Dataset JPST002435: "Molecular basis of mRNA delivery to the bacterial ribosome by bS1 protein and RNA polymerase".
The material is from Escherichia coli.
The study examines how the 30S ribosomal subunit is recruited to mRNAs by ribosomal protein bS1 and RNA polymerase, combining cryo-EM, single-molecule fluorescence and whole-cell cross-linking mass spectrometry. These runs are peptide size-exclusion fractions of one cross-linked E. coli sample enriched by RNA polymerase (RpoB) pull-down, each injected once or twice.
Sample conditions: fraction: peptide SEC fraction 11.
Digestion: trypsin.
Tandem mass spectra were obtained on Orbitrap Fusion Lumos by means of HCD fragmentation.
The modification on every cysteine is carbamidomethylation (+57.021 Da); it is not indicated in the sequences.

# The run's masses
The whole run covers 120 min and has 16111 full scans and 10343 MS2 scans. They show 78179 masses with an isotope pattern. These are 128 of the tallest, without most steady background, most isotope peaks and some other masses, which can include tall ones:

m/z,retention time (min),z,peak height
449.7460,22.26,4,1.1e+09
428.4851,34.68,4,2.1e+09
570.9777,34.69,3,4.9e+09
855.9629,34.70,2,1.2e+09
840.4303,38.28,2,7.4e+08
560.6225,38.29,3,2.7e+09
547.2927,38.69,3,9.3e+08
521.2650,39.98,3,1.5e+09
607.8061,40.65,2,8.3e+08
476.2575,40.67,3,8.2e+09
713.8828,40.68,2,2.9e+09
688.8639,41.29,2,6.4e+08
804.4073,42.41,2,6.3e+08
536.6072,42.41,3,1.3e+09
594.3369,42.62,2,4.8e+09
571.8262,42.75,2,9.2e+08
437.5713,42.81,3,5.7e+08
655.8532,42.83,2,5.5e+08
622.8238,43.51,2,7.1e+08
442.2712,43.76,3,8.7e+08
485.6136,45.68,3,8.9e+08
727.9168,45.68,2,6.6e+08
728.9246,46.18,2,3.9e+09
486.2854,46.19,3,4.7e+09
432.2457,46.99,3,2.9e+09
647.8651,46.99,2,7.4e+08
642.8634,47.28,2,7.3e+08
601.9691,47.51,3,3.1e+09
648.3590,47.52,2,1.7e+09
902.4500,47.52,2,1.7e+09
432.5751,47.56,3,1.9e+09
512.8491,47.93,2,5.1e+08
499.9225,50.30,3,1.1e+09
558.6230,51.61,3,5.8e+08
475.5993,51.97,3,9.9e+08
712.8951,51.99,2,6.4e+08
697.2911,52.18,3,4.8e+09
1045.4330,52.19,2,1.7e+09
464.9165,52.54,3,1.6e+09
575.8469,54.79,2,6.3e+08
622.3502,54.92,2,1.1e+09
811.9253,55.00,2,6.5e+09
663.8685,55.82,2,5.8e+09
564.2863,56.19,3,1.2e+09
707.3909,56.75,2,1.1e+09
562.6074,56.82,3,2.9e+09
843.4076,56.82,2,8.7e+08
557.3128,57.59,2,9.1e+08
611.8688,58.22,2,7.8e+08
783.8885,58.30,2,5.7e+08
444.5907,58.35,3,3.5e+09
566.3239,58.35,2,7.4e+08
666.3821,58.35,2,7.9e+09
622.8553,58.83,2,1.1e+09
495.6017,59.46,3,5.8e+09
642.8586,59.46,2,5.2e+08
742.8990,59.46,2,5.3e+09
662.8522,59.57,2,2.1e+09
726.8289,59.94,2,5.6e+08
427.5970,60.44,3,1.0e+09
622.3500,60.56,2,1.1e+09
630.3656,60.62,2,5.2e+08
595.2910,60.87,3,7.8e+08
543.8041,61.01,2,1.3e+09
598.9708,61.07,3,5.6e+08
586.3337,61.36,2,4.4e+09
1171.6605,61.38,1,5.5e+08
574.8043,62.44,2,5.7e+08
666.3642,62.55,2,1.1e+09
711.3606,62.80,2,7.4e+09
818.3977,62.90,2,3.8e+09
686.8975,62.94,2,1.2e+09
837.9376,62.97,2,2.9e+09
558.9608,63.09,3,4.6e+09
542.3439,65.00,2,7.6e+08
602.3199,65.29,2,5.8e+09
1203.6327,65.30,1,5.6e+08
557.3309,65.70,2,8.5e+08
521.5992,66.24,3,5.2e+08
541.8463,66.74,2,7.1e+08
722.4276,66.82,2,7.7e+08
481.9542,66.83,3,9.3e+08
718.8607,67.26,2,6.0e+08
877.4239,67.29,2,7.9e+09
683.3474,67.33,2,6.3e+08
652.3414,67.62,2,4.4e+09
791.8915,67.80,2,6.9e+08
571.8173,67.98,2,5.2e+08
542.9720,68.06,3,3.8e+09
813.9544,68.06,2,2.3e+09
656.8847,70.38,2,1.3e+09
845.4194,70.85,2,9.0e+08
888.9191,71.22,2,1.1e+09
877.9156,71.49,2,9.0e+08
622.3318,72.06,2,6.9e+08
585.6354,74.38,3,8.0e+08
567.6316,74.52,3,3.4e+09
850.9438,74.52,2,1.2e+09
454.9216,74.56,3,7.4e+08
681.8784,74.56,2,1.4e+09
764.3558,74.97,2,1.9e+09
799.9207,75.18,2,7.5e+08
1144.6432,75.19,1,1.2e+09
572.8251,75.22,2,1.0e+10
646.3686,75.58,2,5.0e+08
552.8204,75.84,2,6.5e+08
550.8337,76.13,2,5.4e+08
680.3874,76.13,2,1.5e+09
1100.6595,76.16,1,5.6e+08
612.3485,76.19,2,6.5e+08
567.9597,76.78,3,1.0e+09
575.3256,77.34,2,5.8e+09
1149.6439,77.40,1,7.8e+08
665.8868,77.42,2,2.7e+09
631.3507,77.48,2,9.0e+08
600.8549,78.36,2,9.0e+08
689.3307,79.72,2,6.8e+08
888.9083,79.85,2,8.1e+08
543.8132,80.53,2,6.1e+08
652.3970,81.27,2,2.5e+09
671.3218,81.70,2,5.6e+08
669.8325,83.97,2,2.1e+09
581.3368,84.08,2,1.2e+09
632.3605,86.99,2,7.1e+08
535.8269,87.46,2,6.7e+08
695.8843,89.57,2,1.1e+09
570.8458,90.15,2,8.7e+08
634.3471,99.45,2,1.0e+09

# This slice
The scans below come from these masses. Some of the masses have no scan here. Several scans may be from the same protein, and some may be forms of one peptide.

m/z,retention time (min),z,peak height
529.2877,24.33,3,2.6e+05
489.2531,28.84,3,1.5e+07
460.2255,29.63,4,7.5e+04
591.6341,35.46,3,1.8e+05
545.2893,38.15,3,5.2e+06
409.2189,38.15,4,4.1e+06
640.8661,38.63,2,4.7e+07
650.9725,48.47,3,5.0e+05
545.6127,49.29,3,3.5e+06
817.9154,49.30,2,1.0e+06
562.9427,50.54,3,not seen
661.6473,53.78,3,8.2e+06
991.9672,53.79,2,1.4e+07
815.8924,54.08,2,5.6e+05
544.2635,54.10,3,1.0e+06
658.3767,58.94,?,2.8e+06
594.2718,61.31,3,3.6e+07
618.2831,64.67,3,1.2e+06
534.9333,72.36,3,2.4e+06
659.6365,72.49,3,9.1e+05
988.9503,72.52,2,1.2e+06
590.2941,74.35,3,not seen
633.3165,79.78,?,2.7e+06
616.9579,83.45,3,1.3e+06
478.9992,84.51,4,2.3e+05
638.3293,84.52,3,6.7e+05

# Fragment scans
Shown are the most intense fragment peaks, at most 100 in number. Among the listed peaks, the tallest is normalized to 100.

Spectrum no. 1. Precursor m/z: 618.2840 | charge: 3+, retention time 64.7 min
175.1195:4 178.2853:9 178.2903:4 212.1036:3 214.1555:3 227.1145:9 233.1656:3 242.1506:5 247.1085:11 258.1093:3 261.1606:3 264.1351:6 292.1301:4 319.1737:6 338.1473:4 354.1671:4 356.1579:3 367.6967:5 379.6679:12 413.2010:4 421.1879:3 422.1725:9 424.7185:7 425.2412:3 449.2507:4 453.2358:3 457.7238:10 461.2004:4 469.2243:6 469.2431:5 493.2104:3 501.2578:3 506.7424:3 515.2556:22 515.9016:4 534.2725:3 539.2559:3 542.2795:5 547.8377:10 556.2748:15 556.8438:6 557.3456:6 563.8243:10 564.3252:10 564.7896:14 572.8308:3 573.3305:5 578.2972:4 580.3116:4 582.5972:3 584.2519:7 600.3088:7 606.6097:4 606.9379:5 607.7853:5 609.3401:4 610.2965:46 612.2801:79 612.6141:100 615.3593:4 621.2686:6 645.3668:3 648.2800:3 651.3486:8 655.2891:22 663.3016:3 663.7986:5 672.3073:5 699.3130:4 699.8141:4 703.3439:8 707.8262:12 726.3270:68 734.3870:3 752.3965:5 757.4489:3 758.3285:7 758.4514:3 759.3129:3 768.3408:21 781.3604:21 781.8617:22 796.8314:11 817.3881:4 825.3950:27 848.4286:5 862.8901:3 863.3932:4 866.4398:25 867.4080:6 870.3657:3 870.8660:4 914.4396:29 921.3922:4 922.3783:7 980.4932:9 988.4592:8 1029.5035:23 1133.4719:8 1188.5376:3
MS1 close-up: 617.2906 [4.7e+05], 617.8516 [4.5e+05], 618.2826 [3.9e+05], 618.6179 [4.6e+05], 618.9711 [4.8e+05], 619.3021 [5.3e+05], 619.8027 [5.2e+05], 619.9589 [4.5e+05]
Candidate sequences: {"QYFAEHYPNFSLEHA": "firm"}
Fragment matches:
- int(PN), 212.1036
- y2, 227.1145
- a2, 264.1351
- b2, 292.1301
- y3-H2O, 338.1473
- y3, 356.1579
- b6-H2O²⁺, 379.6679
- b3-H2O, 421.1879
- b3-NH3, 422.1725
- y8²⁺, 457.7238
- b7-H2O²⁺, 461.2004
- y4, 469.2431
- b4-NH3, 493.2104
- y9²⁺, 539.2559
- y5, 556.2748
- y10²⁺, 607.7853
- p-H2O³⁺, 612.2801
- p-NH3³⁺, 612.6141
- b5-H2O, 621.2686
- y11-H2O²⁺, 663.3016
- y11-NH3²⁺, 663.7986
- y11²⁺, 672.3073
- y12-NH3²⁺, 699.3130
- y12-NH3²⁺ 13C, 699.8141
- y6, 703.3439
- y12²⁺, 707.8262
- b6-H2O, 758.3285
- b6-NH3, 759.3129
- y13²⁺, 781.3604
- y13²⁺ 13C, 781.8617
- y7, 817.3881
- y14²⁺, 862.8901
- y14²⁺ 13C, 863.3932
- y8, 914.4396
- b7-H2O, 921.3922
- b7-NH3, 922.3783
- b9-NH3, 1133.4719

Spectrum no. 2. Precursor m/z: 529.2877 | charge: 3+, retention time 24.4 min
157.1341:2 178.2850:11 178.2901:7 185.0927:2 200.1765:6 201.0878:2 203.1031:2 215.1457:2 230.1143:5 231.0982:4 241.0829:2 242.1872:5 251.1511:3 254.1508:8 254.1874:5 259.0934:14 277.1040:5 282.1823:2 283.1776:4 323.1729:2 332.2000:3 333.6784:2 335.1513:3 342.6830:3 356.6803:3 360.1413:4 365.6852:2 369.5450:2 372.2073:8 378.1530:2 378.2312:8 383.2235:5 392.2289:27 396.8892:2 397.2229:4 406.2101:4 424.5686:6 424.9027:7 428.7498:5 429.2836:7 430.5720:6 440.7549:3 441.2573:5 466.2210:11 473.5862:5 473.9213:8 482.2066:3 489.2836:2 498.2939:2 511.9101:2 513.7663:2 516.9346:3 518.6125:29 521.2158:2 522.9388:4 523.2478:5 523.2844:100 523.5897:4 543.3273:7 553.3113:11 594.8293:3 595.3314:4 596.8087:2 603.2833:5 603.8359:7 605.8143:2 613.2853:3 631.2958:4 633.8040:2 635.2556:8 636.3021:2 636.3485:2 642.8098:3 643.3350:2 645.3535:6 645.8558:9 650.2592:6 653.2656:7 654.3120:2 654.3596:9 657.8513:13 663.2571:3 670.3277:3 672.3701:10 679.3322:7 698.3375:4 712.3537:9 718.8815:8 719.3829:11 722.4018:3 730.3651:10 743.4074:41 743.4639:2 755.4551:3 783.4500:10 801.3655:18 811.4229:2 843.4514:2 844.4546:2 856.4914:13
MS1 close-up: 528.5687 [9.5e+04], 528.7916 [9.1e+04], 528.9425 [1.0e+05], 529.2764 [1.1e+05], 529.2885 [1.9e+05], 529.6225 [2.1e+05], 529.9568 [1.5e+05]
Candidate sequences: {"E(+14.02)KTEEVIAENPGKK": "fair", "EK(+14.02)TEEVIAENPGKK": "speculative"}
The doubt is over which residue is modified.
Fragment matches, taking the likeliest candidate:
- y4²⁺, 215.1457
- b2-H2O, 254.1508
- int(PGK), 283.1776
- b6-H2O²⁺, 356.6803
- int(TEE), 360.1413
- b6²⁺, 365.6852
- y7²⁺, 372.2073
- int(NPGK), 397.2229
- y8²⁺, 428.7498
- y4, 429.2836
- p-H2O³⁺, 523.2844
- y5, 543.3273
- b5-H2O, 613.2853
- b5, 631.2958
- y6-H2O, 654.3596
- y12²⁺, 657.8513
- y6, 672.3701
- b6-H2O, 712.3537
- b6, 730.3651
- y7, 743.4074
- b7, 843.4514
- y8, 856.4914

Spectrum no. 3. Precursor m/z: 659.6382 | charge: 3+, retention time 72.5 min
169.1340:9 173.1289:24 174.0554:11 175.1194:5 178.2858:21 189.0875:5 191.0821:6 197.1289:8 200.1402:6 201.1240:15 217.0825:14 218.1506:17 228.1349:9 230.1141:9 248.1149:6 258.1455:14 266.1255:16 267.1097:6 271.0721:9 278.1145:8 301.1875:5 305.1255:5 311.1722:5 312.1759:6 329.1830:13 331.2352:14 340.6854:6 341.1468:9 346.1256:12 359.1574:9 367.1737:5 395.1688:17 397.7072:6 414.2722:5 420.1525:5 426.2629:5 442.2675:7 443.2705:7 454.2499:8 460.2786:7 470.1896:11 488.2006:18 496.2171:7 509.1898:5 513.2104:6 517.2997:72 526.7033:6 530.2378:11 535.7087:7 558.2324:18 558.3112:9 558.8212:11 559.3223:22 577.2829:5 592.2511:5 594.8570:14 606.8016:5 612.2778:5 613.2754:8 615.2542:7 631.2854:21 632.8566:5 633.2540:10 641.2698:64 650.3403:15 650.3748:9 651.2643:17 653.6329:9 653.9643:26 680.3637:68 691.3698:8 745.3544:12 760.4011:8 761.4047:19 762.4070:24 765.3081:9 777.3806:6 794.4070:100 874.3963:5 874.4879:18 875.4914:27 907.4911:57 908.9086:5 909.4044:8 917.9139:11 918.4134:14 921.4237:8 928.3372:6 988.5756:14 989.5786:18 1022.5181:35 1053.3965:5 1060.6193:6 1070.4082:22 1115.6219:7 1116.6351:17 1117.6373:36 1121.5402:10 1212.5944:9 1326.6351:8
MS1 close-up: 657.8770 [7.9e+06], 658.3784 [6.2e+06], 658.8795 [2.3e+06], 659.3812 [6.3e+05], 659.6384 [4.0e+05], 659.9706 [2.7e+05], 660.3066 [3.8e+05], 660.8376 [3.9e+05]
Candidate sequences: {"AASEEYNW(+3.99)DLNYGEIAK": "good"}
Fragment matches:
- int(SE-CO), 189.0875
- y2-H2O, 200.1402
- y2-NH3, 201.1240
- int(SE), 217.0825
- y2, 218.1506
- int(LN), 228.1349
- b3, 230.1141
- int(YN), 278.1145
- int(NW(+3.99)), 305.1255
- y3, 331.2352
- y6²⁺, 340.6854
- b4-H2O, 341.1468
- int(SEE), 346.1256
- b4, 359.1574
- y7²⁺, 397.7072
- int(NW(+3.99)D), 420.1525
- y4-H2O, 442.2675
- y8²⁺, 454.2499
- y4, 460.2786
- b5-H2O, 470.1896
- b5, 488.2006
- int(SEEY), 509.1898
- y5, 517.2997
- y10²⁺, 606.8016
- y15³⁺, 612.2778
- b6-H2O, 633.2540
- b6, 651.2643
- p-H2O³⁺, 653.6329
- p-NH3³⁺, 653.9643
- y6, 680.3637
- y12²⁺, 745.3544
- b7, 765.3081
- y7-NH3, 777.3806
- y7, 794.4070
- y14²⁺, 874.3963
- y8, 907.4911
- y15-H2O²⁺, 908.9086
- y15-NH3²⁺, 909.4044
- y15²⁺, 917.9139
- y15²⁺ 13C, 918.4134
- y9, 1022.5181
- b9, 1070.4082
- y10, 1212.5944
- y11, 1326.6351

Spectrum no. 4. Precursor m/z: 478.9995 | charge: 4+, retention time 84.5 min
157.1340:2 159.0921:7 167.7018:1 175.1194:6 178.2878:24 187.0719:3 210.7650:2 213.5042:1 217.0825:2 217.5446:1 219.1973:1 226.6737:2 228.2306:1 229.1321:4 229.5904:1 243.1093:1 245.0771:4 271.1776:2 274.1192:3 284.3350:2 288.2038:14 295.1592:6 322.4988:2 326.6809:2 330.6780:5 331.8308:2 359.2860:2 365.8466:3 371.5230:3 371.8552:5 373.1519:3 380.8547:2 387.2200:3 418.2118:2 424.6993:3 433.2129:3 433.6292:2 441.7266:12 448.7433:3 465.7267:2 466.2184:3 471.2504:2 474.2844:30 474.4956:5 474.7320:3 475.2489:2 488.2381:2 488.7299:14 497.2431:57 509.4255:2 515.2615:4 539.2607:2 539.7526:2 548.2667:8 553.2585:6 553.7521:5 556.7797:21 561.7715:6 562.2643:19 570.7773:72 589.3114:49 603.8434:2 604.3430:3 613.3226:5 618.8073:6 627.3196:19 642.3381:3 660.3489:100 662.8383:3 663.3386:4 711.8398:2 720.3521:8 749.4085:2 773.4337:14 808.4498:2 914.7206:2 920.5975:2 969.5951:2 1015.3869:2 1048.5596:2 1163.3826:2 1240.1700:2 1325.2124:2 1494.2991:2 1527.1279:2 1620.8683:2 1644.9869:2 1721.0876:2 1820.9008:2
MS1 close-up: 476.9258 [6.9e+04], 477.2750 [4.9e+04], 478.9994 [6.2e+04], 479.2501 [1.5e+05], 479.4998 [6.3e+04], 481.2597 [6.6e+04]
Candidate sequences: {"DEKHQINQFLADWLR": "firm"}
Fragment matches:
- immonium W, 159.0921
- y1, 175.1194
- int(AD), 187.0719
- a2, 217.0825
- y3-NH3²⁺, 229.1321
- int(NQ), 243.1093
- b2, 245.0771
- y2-NH3, 271.1776
- y2, 288.2038
- y4²⁺, 295.1592
- y5²⁺, 330.6780
- b8³⁺, 331.8308
- int(ADW), 373.1519
- b9³⁺, 380.8547
- y6²⁺, 387.2200
- b7-NH3²⁺, 424.6993
- b7²⁺, 433.2129
- y3, 474.2844
- p-H2O⁴⁺, 474.4956
- b8-H2O²⁺, 488.2381
- b8-NH3²⁺, 488.7299
- b8²⁺, 497.2431
- b9-H2O²⁺, 561.7715
- b9-NH3²⁺, 562.2643
- b9²⁺, 570.7773
- y4, 589.3114
- b10-NH3²⁺, 618.8073
- b10²⁺, 627.3196
- y5-H2O, 642.3381
- y5, 660.3489
- b11²⁺, 662.8383
- b11²⁺ 13C, 663.3386
- b12-NH3²⁺, 711.8398
- b12²⁺, 720.3521
- y6, 773.4337
- y8, 1048.5596

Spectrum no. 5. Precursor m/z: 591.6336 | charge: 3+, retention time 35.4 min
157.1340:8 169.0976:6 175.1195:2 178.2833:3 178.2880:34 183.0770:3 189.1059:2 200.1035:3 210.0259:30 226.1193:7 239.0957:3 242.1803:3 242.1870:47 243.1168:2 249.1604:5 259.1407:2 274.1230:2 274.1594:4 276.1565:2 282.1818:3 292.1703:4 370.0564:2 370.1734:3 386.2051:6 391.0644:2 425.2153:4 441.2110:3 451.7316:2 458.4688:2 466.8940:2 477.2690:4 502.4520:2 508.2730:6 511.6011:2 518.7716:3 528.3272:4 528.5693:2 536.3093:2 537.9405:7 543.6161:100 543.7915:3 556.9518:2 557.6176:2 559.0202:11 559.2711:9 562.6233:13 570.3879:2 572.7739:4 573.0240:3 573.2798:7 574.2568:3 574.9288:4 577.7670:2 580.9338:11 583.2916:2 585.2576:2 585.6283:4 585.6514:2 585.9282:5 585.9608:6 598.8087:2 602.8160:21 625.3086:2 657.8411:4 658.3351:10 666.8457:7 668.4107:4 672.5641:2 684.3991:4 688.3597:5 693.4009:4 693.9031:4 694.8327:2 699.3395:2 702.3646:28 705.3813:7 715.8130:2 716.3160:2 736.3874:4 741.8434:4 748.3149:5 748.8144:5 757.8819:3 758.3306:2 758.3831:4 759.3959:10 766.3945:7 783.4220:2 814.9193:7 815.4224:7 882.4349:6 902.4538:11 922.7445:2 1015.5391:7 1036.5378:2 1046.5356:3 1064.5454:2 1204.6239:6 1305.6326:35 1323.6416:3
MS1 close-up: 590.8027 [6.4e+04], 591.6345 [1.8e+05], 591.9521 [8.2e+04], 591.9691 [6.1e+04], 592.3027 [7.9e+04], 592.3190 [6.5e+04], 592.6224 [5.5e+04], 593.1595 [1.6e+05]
Candidate sequences: {"SGPQAQPAGDKAEFIEK": "firm"}
Fragment matches:
- y2, 276.1565
- b4, 370.1734
- b5, 441.2110
- y9²⁺, 518.7716
- y4, 536.3093
- y15³⁺, 543.6161
- y16³⁺, 562.6233
- p-H2O³⁺, 585.6283
- p-NH3³⁺, 585.9608
- y11²⁺, 602.8160
- y12-H2O²⁺, 657.8411
- y12-NH3²⁺, 658.3351
- y12²⁺, 666.8457
- y13²⁺, 702.3646
- y6, 736.3874
- y14-NH3²⁺, 757.8819
- y14-NH3²⁺ 13C, 758.3831
- y14²⁺, 766.3945
- y15²⁺, 814.9193
- y15²⁺ 13C, 815.4224
- y9, 1036.5378
- y11, 1204.6239

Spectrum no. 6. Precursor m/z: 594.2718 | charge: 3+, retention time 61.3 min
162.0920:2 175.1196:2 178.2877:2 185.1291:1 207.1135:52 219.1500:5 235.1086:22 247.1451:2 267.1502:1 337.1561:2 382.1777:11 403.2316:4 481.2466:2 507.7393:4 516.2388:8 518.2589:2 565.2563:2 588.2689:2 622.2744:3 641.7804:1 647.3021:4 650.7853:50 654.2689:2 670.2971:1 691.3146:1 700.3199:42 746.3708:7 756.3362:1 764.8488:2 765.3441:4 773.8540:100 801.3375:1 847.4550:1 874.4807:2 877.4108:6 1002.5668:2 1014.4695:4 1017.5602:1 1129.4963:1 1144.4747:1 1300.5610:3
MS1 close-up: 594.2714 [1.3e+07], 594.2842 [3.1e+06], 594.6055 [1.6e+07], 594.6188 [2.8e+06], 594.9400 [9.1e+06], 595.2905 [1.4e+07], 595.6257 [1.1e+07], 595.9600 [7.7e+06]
Candidate sequences: {"SFFVGNDHMVEDVER": "firm"}
Fragment matches:
- y1, 175.1196
- a2, 207.1135
- int(FV-CO), 219.1500
- b2, 235.1086
- int(FV), 247.1451
- b3, 382.1777
- y3, 403.2316
- b4, 481.2466
- y8²⁺, 507.7393
- y13³⁺, 516.2388
- y4, 518.2589
- y9²⁺, 565.2563
- p-H2O³⁺, 588.2689
- y10²⁺, 622.2744
- y11-H2O²⁺, 641.7804
- y5, 647.3021
- y11²⁺, 650.7853
- y12-H2O²⁺, 691.3146
- y12²⁺, 700.3199
- y6, 746.3708
- y13-H2O²⁺, 764.8488
- y13-NH3²⁺, 765.3441
- y13²⁺, 773.8540
- y7, 877.4108
- y8, 1014.4695
- y9, 1129.4963
- y11, 1300.5610

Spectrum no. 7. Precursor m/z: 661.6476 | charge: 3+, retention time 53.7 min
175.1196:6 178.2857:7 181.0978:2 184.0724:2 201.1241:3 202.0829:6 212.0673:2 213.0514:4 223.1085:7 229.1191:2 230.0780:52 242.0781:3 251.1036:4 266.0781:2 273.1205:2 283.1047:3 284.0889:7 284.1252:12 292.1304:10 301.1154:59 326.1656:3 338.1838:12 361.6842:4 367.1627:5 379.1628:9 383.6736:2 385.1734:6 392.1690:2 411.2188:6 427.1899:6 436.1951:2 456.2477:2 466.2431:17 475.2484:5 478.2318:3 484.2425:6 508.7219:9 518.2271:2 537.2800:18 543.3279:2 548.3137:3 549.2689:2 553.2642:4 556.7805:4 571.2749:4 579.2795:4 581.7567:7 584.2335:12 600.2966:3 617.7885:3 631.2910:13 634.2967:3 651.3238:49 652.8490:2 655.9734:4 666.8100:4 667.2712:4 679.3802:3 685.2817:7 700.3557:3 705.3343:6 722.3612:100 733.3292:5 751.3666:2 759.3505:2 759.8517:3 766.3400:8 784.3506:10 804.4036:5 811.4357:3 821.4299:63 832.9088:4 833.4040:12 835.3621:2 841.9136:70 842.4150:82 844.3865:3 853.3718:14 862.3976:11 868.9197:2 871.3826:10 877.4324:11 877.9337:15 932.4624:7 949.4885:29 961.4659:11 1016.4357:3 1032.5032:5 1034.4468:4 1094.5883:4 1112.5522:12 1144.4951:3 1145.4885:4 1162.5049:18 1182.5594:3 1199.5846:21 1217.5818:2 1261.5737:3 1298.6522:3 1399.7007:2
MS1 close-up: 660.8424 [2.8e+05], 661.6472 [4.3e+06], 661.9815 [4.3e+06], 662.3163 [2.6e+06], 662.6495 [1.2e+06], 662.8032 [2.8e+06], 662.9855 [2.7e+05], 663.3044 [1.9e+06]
Candidate sequences: {"NDAPGETVSYQVANAQYR": "firm"}
Fragment matches:
- y1, 175.1196
- int(TV), 201.1241
- a2, 202.0829
- b2-H2O, 212.0673
- b2-NH3, 213.0514
- int(SY-CO), 223.1085
- b2, 230.0780
- int(SY), 251.1036
- a3, 273.1205
- b3-H2O, 283.1047
- b3-NH3, 284.0889
- int(DAP), 284.1252
- int(YQ), 292.1304
- b3, 301.1154
- y5²⁺, 326.1656
- y2, 338.1838
- y6²⁺, 361.6842
- int(SYQ), 379.1628
- int(PGET), 385.1734
- y7²⁺, 411.2188
- y3, 466.2431
- y8²⁺, 475.2484
- int(VSYQ), 478.2318
- int(PGETV), 484.2425
- y4, 537.2800
- y9²⁺, 556.7805
- int(PGETVS), 571.2749
- b6, 584.2335
- y10²⁺, 600.2966
- y5-NH3, 634.2967
- y5, 651.3238
- p-NH3³⁺, 655.9734
- b7-H2O, 667.2712
- b7, 685.2817
- y12²⁺, 700.3557
- y6-NH3, 705.3343
- y6, 722.3612
- b8-H2O, 766.3400
- b8, 784.3506
- y7-NH3, 804.4036
- y7, 821.4299
- y15-H2O²⁺, 832.9088
- y15-NH3²⁺, 833.4040
- y15²⁺, 841.9136
- y15²⁺ 13C, 842.4150
- b9-H2O, 853.3718
- y16-NH3²⁺, 868.9197
- b9, 871.3826
- y16²⁺, 877.4324
- y16²⁺ 13C, 877.9337
- y8-NH3, 932.4624
- y8, 949.4885
- b10-H2O, 1016.4357
- b10, 1034.4468
- y9, 1112.5522
- b11-H2O, 1144.4951
- b11-NH3, 1145.4885
- b11, 1162.5049
- y10-NH3, 1182.5594
- y10, 1199.5846
- b12, 1261.5737
- y11, 1298.6522
- y12, 1399.7007

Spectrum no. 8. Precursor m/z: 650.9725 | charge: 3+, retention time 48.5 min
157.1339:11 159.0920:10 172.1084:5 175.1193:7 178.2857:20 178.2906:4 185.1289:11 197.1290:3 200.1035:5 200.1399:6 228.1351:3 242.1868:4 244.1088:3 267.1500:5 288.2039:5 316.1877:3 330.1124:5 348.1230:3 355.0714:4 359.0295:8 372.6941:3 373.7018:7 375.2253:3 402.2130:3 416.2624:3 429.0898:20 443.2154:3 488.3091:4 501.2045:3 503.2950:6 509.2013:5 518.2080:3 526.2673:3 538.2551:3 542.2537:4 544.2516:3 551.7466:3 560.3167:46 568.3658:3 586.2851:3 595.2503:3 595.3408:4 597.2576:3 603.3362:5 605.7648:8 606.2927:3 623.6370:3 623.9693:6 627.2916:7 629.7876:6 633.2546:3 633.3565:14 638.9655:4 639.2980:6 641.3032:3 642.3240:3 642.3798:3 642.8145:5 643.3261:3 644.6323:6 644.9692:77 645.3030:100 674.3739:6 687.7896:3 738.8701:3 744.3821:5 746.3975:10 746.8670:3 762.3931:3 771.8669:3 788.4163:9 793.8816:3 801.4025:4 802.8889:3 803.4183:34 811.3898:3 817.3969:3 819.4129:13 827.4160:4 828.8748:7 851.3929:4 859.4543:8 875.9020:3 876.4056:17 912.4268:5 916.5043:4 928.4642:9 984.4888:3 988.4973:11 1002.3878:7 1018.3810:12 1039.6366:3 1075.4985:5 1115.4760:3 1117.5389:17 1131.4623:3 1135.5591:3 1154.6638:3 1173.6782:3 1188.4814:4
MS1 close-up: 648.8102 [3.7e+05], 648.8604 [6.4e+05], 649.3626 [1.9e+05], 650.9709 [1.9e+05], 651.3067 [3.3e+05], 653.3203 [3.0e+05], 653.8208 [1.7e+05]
Candidate sequences: {"QAM(+15.99)EDNKSDIGWGSQIR": "firm"}
Fragment matches:
- immonium W, 159.0920
- a2, 172.1084
- y1, 175.1193
- b2, 200.1035
- int(GW), 244.1088
- y2, 288.2039
- b3-NH3, 330.1124
- int(AM(+15.99)E), 348.1230
- y6²⁺, 373.7018
- y7²⁺, 402.2130
- y3, 416.2624
- y4, 503.2950
- b9-H2O²⁺, 509.2013
- b9²⁺, 518.2080
- y5, 560.3167
- p-H2O³⁺, 644.9692
- p-NH3³⁺, 645.3030
- b12-NH3²⁺, 687.7896
- y6, 746.3975
- y14-H2O²⁺, 793.8816
- y14²⁺, 802.8889
- y7, 803.4183
- y15²⁺, 876.4056
- y8, 916.5043
- b9-NH3, 1018.3810
- b10-NH3, 1131.4623
- b11-NH3, 1188.4814

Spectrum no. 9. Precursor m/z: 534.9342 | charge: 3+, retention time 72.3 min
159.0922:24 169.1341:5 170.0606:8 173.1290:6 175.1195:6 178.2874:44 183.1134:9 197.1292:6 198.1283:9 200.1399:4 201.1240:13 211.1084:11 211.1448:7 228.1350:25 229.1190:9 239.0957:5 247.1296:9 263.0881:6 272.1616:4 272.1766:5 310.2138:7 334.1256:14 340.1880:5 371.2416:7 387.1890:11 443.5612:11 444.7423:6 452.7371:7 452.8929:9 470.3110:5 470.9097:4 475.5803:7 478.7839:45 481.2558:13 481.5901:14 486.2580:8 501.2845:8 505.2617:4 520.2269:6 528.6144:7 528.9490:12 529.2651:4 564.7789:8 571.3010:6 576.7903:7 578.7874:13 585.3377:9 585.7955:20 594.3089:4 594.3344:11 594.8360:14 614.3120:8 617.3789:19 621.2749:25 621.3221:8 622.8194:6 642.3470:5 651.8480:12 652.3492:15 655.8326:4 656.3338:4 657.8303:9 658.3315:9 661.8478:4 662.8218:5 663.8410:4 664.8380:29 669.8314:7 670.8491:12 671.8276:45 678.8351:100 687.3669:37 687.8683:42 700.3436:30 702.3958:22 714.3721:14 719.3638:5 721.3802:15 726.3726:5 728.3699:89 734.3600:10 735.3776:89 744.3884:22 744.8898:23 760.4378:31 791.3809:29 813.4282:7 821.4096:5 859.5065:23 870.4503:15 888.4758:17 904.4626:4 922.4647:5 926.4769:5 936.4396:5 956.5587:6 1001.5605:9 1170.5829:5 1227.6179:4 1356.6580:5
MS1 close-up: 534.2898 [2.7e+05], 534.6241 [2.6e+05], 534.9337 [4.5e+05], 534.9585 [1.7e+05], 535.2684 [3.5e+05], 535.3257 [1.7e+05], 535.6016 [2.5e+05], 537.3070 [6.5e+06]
Candidate sequences: {"IDKEGVFHTE(+14.02)WLD": "good"}
Fragment matches:
- immonium W, 159.0922
- a2, 201.1240
- b2-H2O, 211.1084
- b2, 229.1190
- y2, 247.1296
- b3-NH3, 340.1880
- b4, 486.2580
- b9-H2O²⁺, 505.2617
- b10-H2O²⁺, 576.7903
- b10²⁺, 585.7955
- b6, 642.3470
- b11-H2O²⁺, 669.8314
- b11²⁺, 678.8351
- b12-H2O²⁺, 726.3726
- b12²⁺, 735.3776
- b8, 926.4769
- b10, 1170.5829
- b11, 1356.6580

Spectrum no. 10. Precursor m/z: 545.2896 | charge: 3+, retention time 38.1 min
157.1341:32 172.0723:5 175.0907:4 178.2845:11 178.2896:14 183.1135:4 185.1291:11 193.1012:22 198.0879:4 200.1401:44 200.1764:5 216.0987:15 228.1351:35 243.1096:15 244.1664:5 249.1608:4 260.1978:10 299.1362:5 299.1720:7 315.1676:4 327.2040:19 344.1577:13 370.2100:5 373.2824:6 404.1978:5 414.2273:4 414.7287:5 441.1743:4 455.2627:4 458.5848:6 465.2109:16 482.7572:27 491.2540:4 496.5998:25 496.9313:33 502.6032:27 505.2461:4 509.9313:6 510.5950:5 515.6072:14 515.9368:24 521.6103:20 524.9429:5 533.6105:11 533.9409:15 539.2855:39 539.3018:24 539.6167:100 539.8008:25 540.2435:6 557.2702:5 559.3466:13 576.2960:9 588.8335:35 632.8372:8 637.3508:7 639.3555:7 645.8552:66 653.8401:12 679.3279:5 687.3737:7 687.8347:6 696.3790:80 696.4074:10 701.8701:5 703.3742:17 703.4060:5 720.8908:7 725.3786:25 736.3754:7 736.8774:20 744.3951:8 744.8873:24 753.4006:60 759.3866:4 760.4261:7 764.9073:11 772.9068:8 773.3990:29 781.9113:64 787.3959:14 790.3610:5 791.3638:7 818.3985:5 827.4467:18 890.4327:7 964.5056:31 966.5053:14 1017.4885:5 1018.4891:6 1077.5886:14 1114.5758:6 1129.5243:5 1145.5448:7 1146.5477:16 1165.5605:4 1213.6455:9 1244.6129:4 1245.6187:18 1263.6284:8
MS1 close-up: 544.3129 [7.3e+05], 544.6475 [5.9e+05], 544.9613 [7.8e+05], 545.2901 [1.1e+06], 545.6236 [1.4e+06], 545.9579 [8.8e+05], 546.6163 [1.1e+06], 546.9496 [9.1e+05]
Candidate sequences: {"AGNTNVIHMHGELLK": "firm"}
Fragment matches:
- int(GN), 172.0723
- int(NT-H2O), 198.0879
- int(NT), 216.0987
- b3, 243.1096
- y2, 260.1978
- int(TNV), 315.1676
- int(NVI), 327.2040
- b4, 344.1577
- y3, 373.2824
- y7²⁺, 414.2273
- b5-NH3, 441.1743
- y8²⁺, 482.7572
- y13³⁺, 502.6032
- y14³⁺, 521.6103
- p-H2O³⁺, 539.2855
- y9²⁺, 539.3018
- p-NH3³⁺, 539.6167
- y9²⁺ 13C, 539.8008
- b6-NH3, 540.2435
- b6, 557.2702
- y5, 559.3466
- y10²⁺, 588.8335
- y11²⁺, 645.8552
- b13-NH3²⁺, 679.3279
- y12-H2O²⁺, 687.3737
- b13²⁺, 687.8347
- y12²⁺, 696.3790
- y6, 696.4074
- y13-H2O²⁺, 744.3951
- y13-NH3²⁺, 744.8873
- y13²⁺, 753.4006
- y14-H2O²⁺, 772.9068
- y14-NH3²⁺, 773.3990
- y14²⁺, 781.9113
- y7, 827.4467
- y8, 964.5056
- y9, 1077.5886

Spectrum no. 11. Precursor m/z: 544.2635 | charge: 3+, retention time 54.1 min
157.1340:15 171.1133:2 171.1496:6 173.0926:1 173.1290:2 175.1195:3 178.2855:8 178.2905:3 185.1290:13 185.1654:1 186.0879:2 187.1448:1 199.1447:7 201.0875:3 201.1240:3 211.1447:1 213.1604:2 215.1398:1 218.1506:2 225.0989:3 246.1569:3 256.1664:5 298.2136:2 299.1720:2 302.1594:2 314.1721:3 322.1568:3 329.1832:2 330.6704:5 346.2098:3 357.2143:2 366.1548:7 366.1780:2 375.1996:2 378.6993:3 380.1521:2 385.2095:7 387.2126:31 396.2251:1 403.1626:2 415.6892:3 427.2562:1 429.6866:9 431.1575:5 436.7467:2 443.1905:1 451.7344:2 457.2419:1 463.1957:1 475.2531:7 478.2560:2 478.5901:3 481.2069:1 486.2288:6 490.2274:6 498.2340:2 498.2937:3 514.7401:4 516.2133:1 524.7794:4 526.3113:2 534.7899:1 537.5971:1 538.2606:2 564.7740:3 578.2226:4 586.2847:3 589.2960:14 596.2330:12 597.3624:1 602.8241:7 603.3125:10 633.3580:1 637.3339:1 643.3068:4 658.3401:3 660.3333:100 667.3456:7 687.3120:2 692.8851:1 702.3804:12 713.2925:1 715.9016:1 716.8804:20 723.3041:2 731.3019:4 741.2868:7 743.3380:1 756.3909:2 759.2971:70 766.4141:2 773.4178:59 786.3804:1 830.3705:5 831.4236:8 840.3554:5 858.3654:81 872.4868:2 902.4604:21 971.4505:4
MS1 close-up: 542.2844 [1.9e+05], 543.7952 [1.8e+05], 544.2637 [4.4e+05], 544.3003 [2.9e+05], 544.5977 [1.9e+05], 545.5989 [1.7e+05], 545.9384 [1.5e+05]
Candidate sequences: {"N(+0.98)HLDDYVIGQEQAK": "firm"}
Fragment matches:
- int(IG), 171.1133
- int(VI-CO), 185.1654
- int(GQ), 186.0879
- y2-NH3, 201.1240
- int(VI), 213.1604
- y2, 218.1506
- a2, 225.0989
- int(IGQ), 299.1720
- y5²⁺, 302.1594
- y6-NH3²⁺, 322.1568
- y3-NH3, 329.1832
- y6²⁺, 330.6704
- y3, 346.2098
- b3, 366.1780
- y7-NH3²⁺, 378.6993
- b6²⁺, 380.1521
- y7²⁺, 387.2126
- b7²⁺, 429.6866
- y8²⁺, 436.7467
- int(GQEQ), 443.1905
- y4-H2O, 457.2419
- b4-H2O, 463.1957
- y4, 475.2531
- b4, 481.2069
- b8²⁺, 486.2288
- b9²⁺, 514.7401
- p-H2O³⁺, 538.2606
- b5-H2O, 578.2226
- y5-NH3, 586.2847
- b5, 596.2330
- y5, 603.3125
- y6-NH3, 643.3068
- y6, 660.3333
- a6, 731.3019
- b6-H2O, 741.2868
- y7-NH3, 756.3909
- b6, 759.2971
- y7, 773.4178
- a7, 830.3705
- b7-H2O, 840.3554
- b7, 858.3654
- y8, 872.4868
- b8, 971.4505

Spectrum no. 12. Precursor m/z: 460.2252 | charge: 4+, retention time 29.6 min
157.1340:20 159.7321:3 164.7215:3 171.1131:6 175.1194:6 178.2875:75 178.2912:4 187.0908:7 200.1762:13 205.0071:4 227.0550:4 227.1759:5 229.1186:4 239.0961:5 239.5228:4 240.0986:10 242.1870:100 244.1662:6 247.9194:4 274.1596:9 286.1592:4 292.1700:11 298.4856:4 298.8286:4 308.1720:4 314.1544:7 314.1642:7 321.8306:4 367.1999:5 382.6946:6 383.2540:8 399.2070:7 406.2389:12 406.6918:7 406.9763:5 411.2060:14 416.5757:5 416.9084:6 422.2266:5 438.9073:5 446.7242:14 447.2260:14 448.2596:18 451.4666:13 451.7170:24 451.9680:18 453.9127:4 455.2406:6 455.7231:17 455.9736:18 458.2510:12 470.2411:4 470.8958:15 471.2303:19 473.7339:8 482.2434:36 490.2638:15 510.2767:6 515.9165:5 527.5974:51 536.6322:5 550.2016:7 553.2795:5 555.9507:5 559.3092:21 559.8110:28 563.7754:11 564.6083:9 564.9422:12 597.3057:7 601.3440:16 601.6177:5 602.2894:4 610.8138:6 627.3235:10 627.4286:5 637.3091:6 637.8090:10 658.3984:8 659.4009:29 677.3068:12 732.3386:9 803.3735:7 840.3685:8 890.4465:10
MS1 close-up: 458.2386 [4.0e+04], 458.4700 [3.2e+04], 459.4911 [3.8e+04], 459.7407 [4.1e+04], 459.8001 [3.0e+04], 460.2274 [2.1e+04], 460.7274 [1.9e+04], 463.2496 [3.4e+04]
Candidate sequences: {"EQGLHFYAAGHHATE(+14.02)R": "good"}
Fragment matches:
- y1, 175.1194
- b2-H2O, 240.0986
- int(GLH), 308.1720
- y5²⁺, 314.1642
- y9³⁺, 321.8306
- y6²⁺, 382.6946
- y7²⁺, 411.2060
- y8²⁺, 446.7242
- y8²⁺ 13C, 447.2260
- int(GLHF), 455.2406
- p-H2O⁴⁺, 455.7231
- p-NH3⁴⁺, 455.9736
- y12³⁺, 470.8958
- y12³⁺ 13C, 471.2303
- y9²⁺, 482.2434
- y4, 490.2638
- y14³⁺, 527.5974
- y10²⁺, 563.7754
- y5, 627.3235
- y11²⁺, 637.3091

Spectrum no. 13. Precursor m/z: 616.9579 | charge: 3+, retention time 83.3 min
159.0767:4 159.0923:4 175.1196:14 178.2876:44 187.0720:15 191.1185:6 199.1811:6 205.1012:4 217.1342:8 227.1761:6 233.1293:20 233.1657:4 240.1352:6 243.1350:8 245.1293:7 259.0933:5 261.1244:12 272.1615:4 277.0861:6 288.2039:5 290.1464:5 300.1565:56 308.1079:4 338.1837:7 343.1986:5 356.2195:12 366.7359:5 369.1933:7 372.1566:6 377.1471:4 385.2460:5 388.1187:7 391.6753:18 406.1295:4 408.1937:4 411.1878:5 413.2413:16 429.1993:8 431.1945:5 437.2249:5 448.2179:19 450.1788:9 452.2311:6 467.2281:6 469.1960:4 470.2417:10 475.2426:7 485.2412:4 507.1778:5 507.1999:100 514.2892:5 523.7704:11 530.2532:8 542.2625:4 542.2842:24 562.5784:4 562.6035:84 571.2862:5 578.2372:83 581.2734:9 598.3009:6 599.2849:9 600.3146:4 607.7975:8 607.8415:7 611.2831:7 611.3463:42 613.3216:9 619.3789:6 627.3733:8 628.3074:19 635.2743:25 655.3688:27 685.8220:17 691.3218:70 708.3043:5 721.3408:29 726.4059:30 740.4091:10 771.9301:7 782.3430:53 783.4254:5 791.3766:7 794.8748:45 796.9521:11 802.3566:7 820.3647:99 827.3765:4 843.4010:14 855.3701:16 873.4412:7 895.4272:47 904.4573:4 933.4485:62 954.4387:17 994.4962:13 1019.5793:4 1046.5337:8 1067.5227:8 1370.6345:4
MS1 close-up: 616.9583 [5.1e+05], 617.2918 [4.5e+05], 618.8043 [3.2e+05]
Candidate sequences: {"YPFADGGFVLFCHYR": "firm"}
Fragment matches:
- y1, 175.1196
- a2, 233.1293
- b2, 261.1244
- y2, 338.1837
- int(DGGF), 377.1471
- y5²⁺, 391.6753
- b3, 408.1937
- int(PFAD), 431.1945
- y6²⁺, 448.2179
- y3, 475.2426
- y13³⁺, 530.2532
- y14³⁺, 562.6035
- y8²⁺, 571.2862
- p-NH3³⁺, 611.2831
- y10²⁺, 628.3074
- y4, 635.2743
- y11²⁺, 685.8220
- b7, 708.3043
- y12²⁺, 721.3408
- y5, 782.3430
- y13²⁺, 794.8748
- a8, 827.3765
- y14²⁺, 843.4010
- b8, 855.3701
- y6, 895.4272
- b9, 954.4387
- y7, 994.4962
- b10, 1067.5227
- y11, 1370.6345

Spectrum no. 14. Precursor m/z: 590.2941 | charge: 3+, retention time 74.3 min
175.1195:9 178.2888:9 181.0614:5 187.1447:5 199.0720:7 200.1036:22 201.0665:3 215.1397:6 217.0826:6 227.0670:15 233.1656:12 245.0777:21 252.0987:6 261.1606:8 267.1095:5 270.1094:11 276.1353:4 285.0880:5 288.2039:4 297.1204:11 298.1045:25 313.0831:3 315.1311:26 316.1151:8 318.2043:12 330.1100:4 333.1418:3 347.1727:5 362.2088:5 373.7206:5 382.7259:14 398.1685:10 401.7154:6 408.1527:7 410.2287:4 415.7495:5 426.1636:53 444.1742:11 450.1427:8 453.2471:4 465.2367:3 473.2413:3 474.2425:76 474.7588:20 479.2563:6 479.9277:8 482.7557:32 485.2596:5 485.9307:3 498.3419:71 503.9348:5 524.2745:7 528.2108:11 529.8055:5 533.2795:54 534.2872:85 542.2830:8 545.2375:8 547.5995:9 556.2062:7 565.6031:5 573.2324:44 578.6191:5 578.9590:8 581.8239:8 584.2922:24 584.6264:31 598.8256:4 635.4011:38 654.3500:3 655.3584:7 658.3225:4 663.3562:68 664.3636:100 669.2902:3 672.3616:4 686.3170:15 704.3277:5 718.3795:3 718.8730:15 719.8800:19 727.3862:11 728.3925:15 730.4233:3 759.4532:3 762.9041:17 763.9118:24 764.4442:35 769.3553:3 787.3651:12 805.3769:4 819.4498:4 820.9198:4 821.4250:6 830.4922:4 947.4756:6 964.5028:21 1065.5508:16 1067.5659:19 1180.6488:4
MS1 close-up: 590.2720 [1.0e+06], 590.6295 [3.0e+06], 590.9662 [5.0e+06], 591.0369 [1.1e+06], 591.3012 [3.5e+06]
Candidate sequences: none found

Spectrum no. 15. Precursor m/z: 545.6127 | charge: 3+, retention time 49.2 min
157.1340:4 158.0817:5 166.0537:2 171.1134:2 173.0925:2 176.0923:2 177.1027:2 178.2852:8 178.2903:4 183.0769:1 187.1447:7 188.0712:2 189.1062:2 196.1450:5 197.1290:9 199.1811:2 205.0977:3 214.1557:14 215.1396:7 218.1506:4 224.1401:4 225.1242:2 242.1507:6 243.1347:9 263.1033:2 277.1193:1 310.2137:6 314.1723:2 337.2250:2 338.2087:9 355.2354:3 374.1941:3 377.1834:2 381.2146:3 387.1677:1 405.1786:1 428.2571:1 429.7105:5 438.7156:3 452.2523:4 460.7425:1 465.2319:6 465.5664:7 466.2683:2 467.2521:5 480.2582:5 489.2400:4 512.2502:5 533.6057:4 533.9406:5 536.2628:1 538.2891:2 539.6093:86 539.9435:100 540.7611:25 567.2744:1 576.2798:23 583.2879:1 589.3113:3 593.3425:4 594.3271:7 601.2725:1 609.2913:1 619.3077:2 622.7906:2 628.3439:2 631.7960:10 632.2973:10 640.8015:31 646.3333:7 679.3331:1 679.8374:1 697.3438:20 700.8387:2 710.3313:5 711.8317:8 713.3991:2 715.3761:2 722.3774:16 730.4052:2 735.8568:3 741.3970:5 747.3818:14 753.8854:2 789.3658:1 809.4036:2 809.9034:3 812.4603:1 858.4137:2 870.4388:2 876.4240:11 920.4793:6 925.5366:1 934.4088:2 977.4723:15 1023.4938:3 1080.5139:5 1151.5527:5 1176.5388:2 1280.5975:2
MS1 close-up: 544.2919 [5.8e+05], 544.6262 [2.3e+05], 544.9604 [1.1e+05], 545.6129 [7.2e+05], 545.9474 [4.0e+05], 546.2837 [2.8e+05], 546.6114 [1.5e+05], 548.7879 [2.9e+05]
Candidate sequences: {"QLIEAGFETGHAYAK": "firm"}
Fragment matches:
- int(GF-CO), 177.1027
- int(GF), 205.0977
- a2, 214.1557
- int(IE-CO), 215.1396
- y2, 218.1506
- b2-H2O, 224.1401
- b2-NH3, 225.1242
- b2, 242.1507
- int(IE), 243.1347
- int(FE), 277.1193
- int(IEA), 314.1723
- b3-H2O, 337.2250
- b3-NH3, 338.2087
- b3, 355.2354
- y7²⁺, 374.1941
- y3, 381.2146
- int(EAGF), 405.1786
- y8-H2O²⁺, 429.7105
- y8²⁺, 438.7156
- y4, 452.2523
- y13³⁺, 465.2319
- y13³⁺ 13C, 465.5664
- b4-H2O, 466.2683
- b4-NH3, 467.2521
- y9²⁺, 512.2502
- b5-NH3, 538.2891
- p-H2O³⁺, 539.6093
- p-H2O³⁺ 13C, 539.9435
- y10²⁺, 540.7611
- y11-H2O²⁺, 567.2744
- y11²⁺, 576.2798
- b11-H2O²⁺, 583.2879
- y5, 589.3113
- b6-H2O, 594.3271
- y12-H2O²⁺, 631.7960
- y12-H2O²⁺ 13C, 632.2973
- y12²⁺, 640.8015
- y6, 646.3333
- y13²⁺, 697.3438
- b14-H2O²⁺, 735.8568
- b7-H2O, 741.3970
- y7, 747.3818
- y14²⁺, 753.8854
- y8-H2O, 858.4137
- b8-H2O, 870.4388
- y8, 876.4240
- y9, 1023.4938
- y10, 1080.5139
- y11, 1151.5527
- y12, 1280.5975

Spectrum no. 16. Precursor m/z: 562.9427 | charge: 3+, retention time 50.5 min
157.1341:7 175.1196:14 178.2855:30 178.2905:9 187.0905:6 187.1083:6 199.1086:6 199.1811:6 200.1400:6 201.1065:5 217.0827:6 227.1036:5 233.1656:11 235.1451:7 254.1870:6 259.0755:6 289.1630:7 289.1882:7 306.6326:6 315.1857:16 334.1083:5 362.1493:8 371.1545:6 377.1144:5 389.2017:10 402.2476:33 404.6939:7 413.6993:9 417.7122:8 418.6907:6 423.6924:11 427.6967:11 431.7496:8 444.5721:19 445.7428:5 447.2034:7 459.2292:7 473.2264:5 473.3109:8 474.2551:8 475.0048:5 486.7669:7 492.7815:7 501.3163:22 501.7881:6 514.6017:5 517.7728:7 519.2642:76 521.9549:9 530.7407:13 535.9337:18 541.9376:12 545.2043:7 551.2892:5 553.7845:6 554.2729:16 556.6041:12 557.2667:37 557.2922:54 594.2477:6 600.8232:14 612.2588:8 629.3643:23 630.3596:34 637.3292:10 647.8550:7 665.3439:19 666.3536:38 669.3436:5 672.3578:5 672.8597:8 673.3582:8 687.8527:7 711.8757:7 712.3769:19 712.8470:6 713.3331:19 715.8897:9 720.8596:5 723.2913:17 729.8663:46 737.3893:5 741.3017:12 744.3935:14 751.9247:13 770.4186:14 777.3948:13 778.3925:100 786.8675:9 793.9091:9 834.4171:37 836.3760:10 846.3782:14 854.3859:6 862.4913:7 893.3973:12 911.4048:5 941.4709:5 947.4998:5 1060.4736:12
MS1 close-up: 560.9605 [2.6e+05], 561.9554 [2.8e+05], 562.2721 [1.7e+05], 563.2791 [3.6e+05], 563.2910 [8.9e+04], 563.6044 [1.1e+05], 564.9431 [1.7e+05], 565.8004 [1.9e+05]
Candidate sequences: {"MPEEVEELE(+14.02)QQRR": "tentative", "MPEEVEE(+14.02)LEQQRR": "speculative", "MPEEVEELEQQR(+14.02)R": "speculative"}
The doubt is over which residue is modified.
Fragment matches, taking the likeliest candidate:
- y1, 175.1196
- a2, 201.1065
- y7²⁺, 486.7669
- y12³⁺, 519.2642
- y8²⁺, 551.2892
- p-NH3³⁺, 557.2667
- y9²⁺, 600.8232
- y10²⁺, 665.3439
- y11-H2O²⁺, 720.8596
- y11²⁺, 729.8663
- y12²⁺, 778.3925

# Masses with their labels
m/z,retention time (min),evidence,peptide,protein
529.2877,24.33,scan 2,E(+14.02)KTEEVIAENPGKK (site uncertain),gnd
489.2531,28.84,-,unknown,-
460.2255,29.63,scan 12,EQGLHFYAAGHHATE(+14.02)R,ybgI
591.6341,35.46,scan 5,SGPQAQPAGDKAEFIEK,gnd
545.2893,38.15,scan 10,AGNTNVIHMHGELLK,cobB
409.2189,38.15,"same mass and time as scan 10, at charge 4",AGNTNVIHMHGELLK,cobB
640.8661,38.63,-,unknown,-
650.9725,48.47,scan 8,QAM(+15.99)EDNKSDIGWGSQIR,prfB
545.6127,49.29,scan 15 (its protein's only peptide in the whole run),QLIEAGFETGHAYAK,nirB (rests on one peptide)
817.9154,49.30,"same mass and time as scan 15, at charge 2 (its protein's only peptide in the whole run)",QLIEAGFETGHAYAK,nirB (rests on one peptide)
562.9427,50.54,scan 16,MPEEVEELE(+14.02)QQRR (site uncertain),secA
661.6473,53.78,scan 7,NDAPGETVSYQVANAQYR,yqiB
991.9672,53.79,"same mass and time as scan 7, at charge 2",NDAPGETVSYQVANAQYR,yqiB
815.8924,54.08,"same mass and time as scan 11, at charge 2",N(+0.98)HLDDYVIGQEQAK,clpX
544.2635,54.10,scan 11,N(+0.98)HLDDYVIGQEQAK,clpX
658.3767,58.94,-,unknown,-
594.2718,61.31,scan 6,SFFVGNDHMVEDVER,fbp
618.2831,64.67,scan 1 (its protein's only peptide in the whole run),QYFAEHYPNFSLEHA,dmlR (rests on one peptide)
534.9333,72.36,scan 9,IDKEGVFHTE(+14.02)WLD,gnd
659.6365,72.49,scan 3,AASEEYNW(+3.99)DLNYGEIAK,gnd
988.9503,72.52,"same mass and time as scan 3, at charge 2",AASEEYNW(+3.99)DLNYGEIAK,gnd
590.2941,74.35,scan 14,unknown,-
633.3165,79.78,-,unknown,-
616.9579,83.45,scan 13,YPFADGGFVLFCHYR,yejK
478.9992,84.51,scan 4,DEKHQINQFLADWLR,yqiB
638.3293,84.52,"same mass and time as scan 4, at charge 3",DEKHQINQFLADWLR,yqiB

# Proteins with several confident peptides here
- Scans 2, 3, 5 and 9: 4 peptides of 6-phosphogluconate dehydrogenase, decarboxylating (gnd, P00350). These scans cover residues 37-50, 304-320, 342-358 and 456-468 of its 468 residues.
- Scans 4 and 7: 2 peptides of Uncharacterized protein YqiB (yqiB, P0ADU9). These scans cover residues 29-46 and 113-127 of its 140 residues.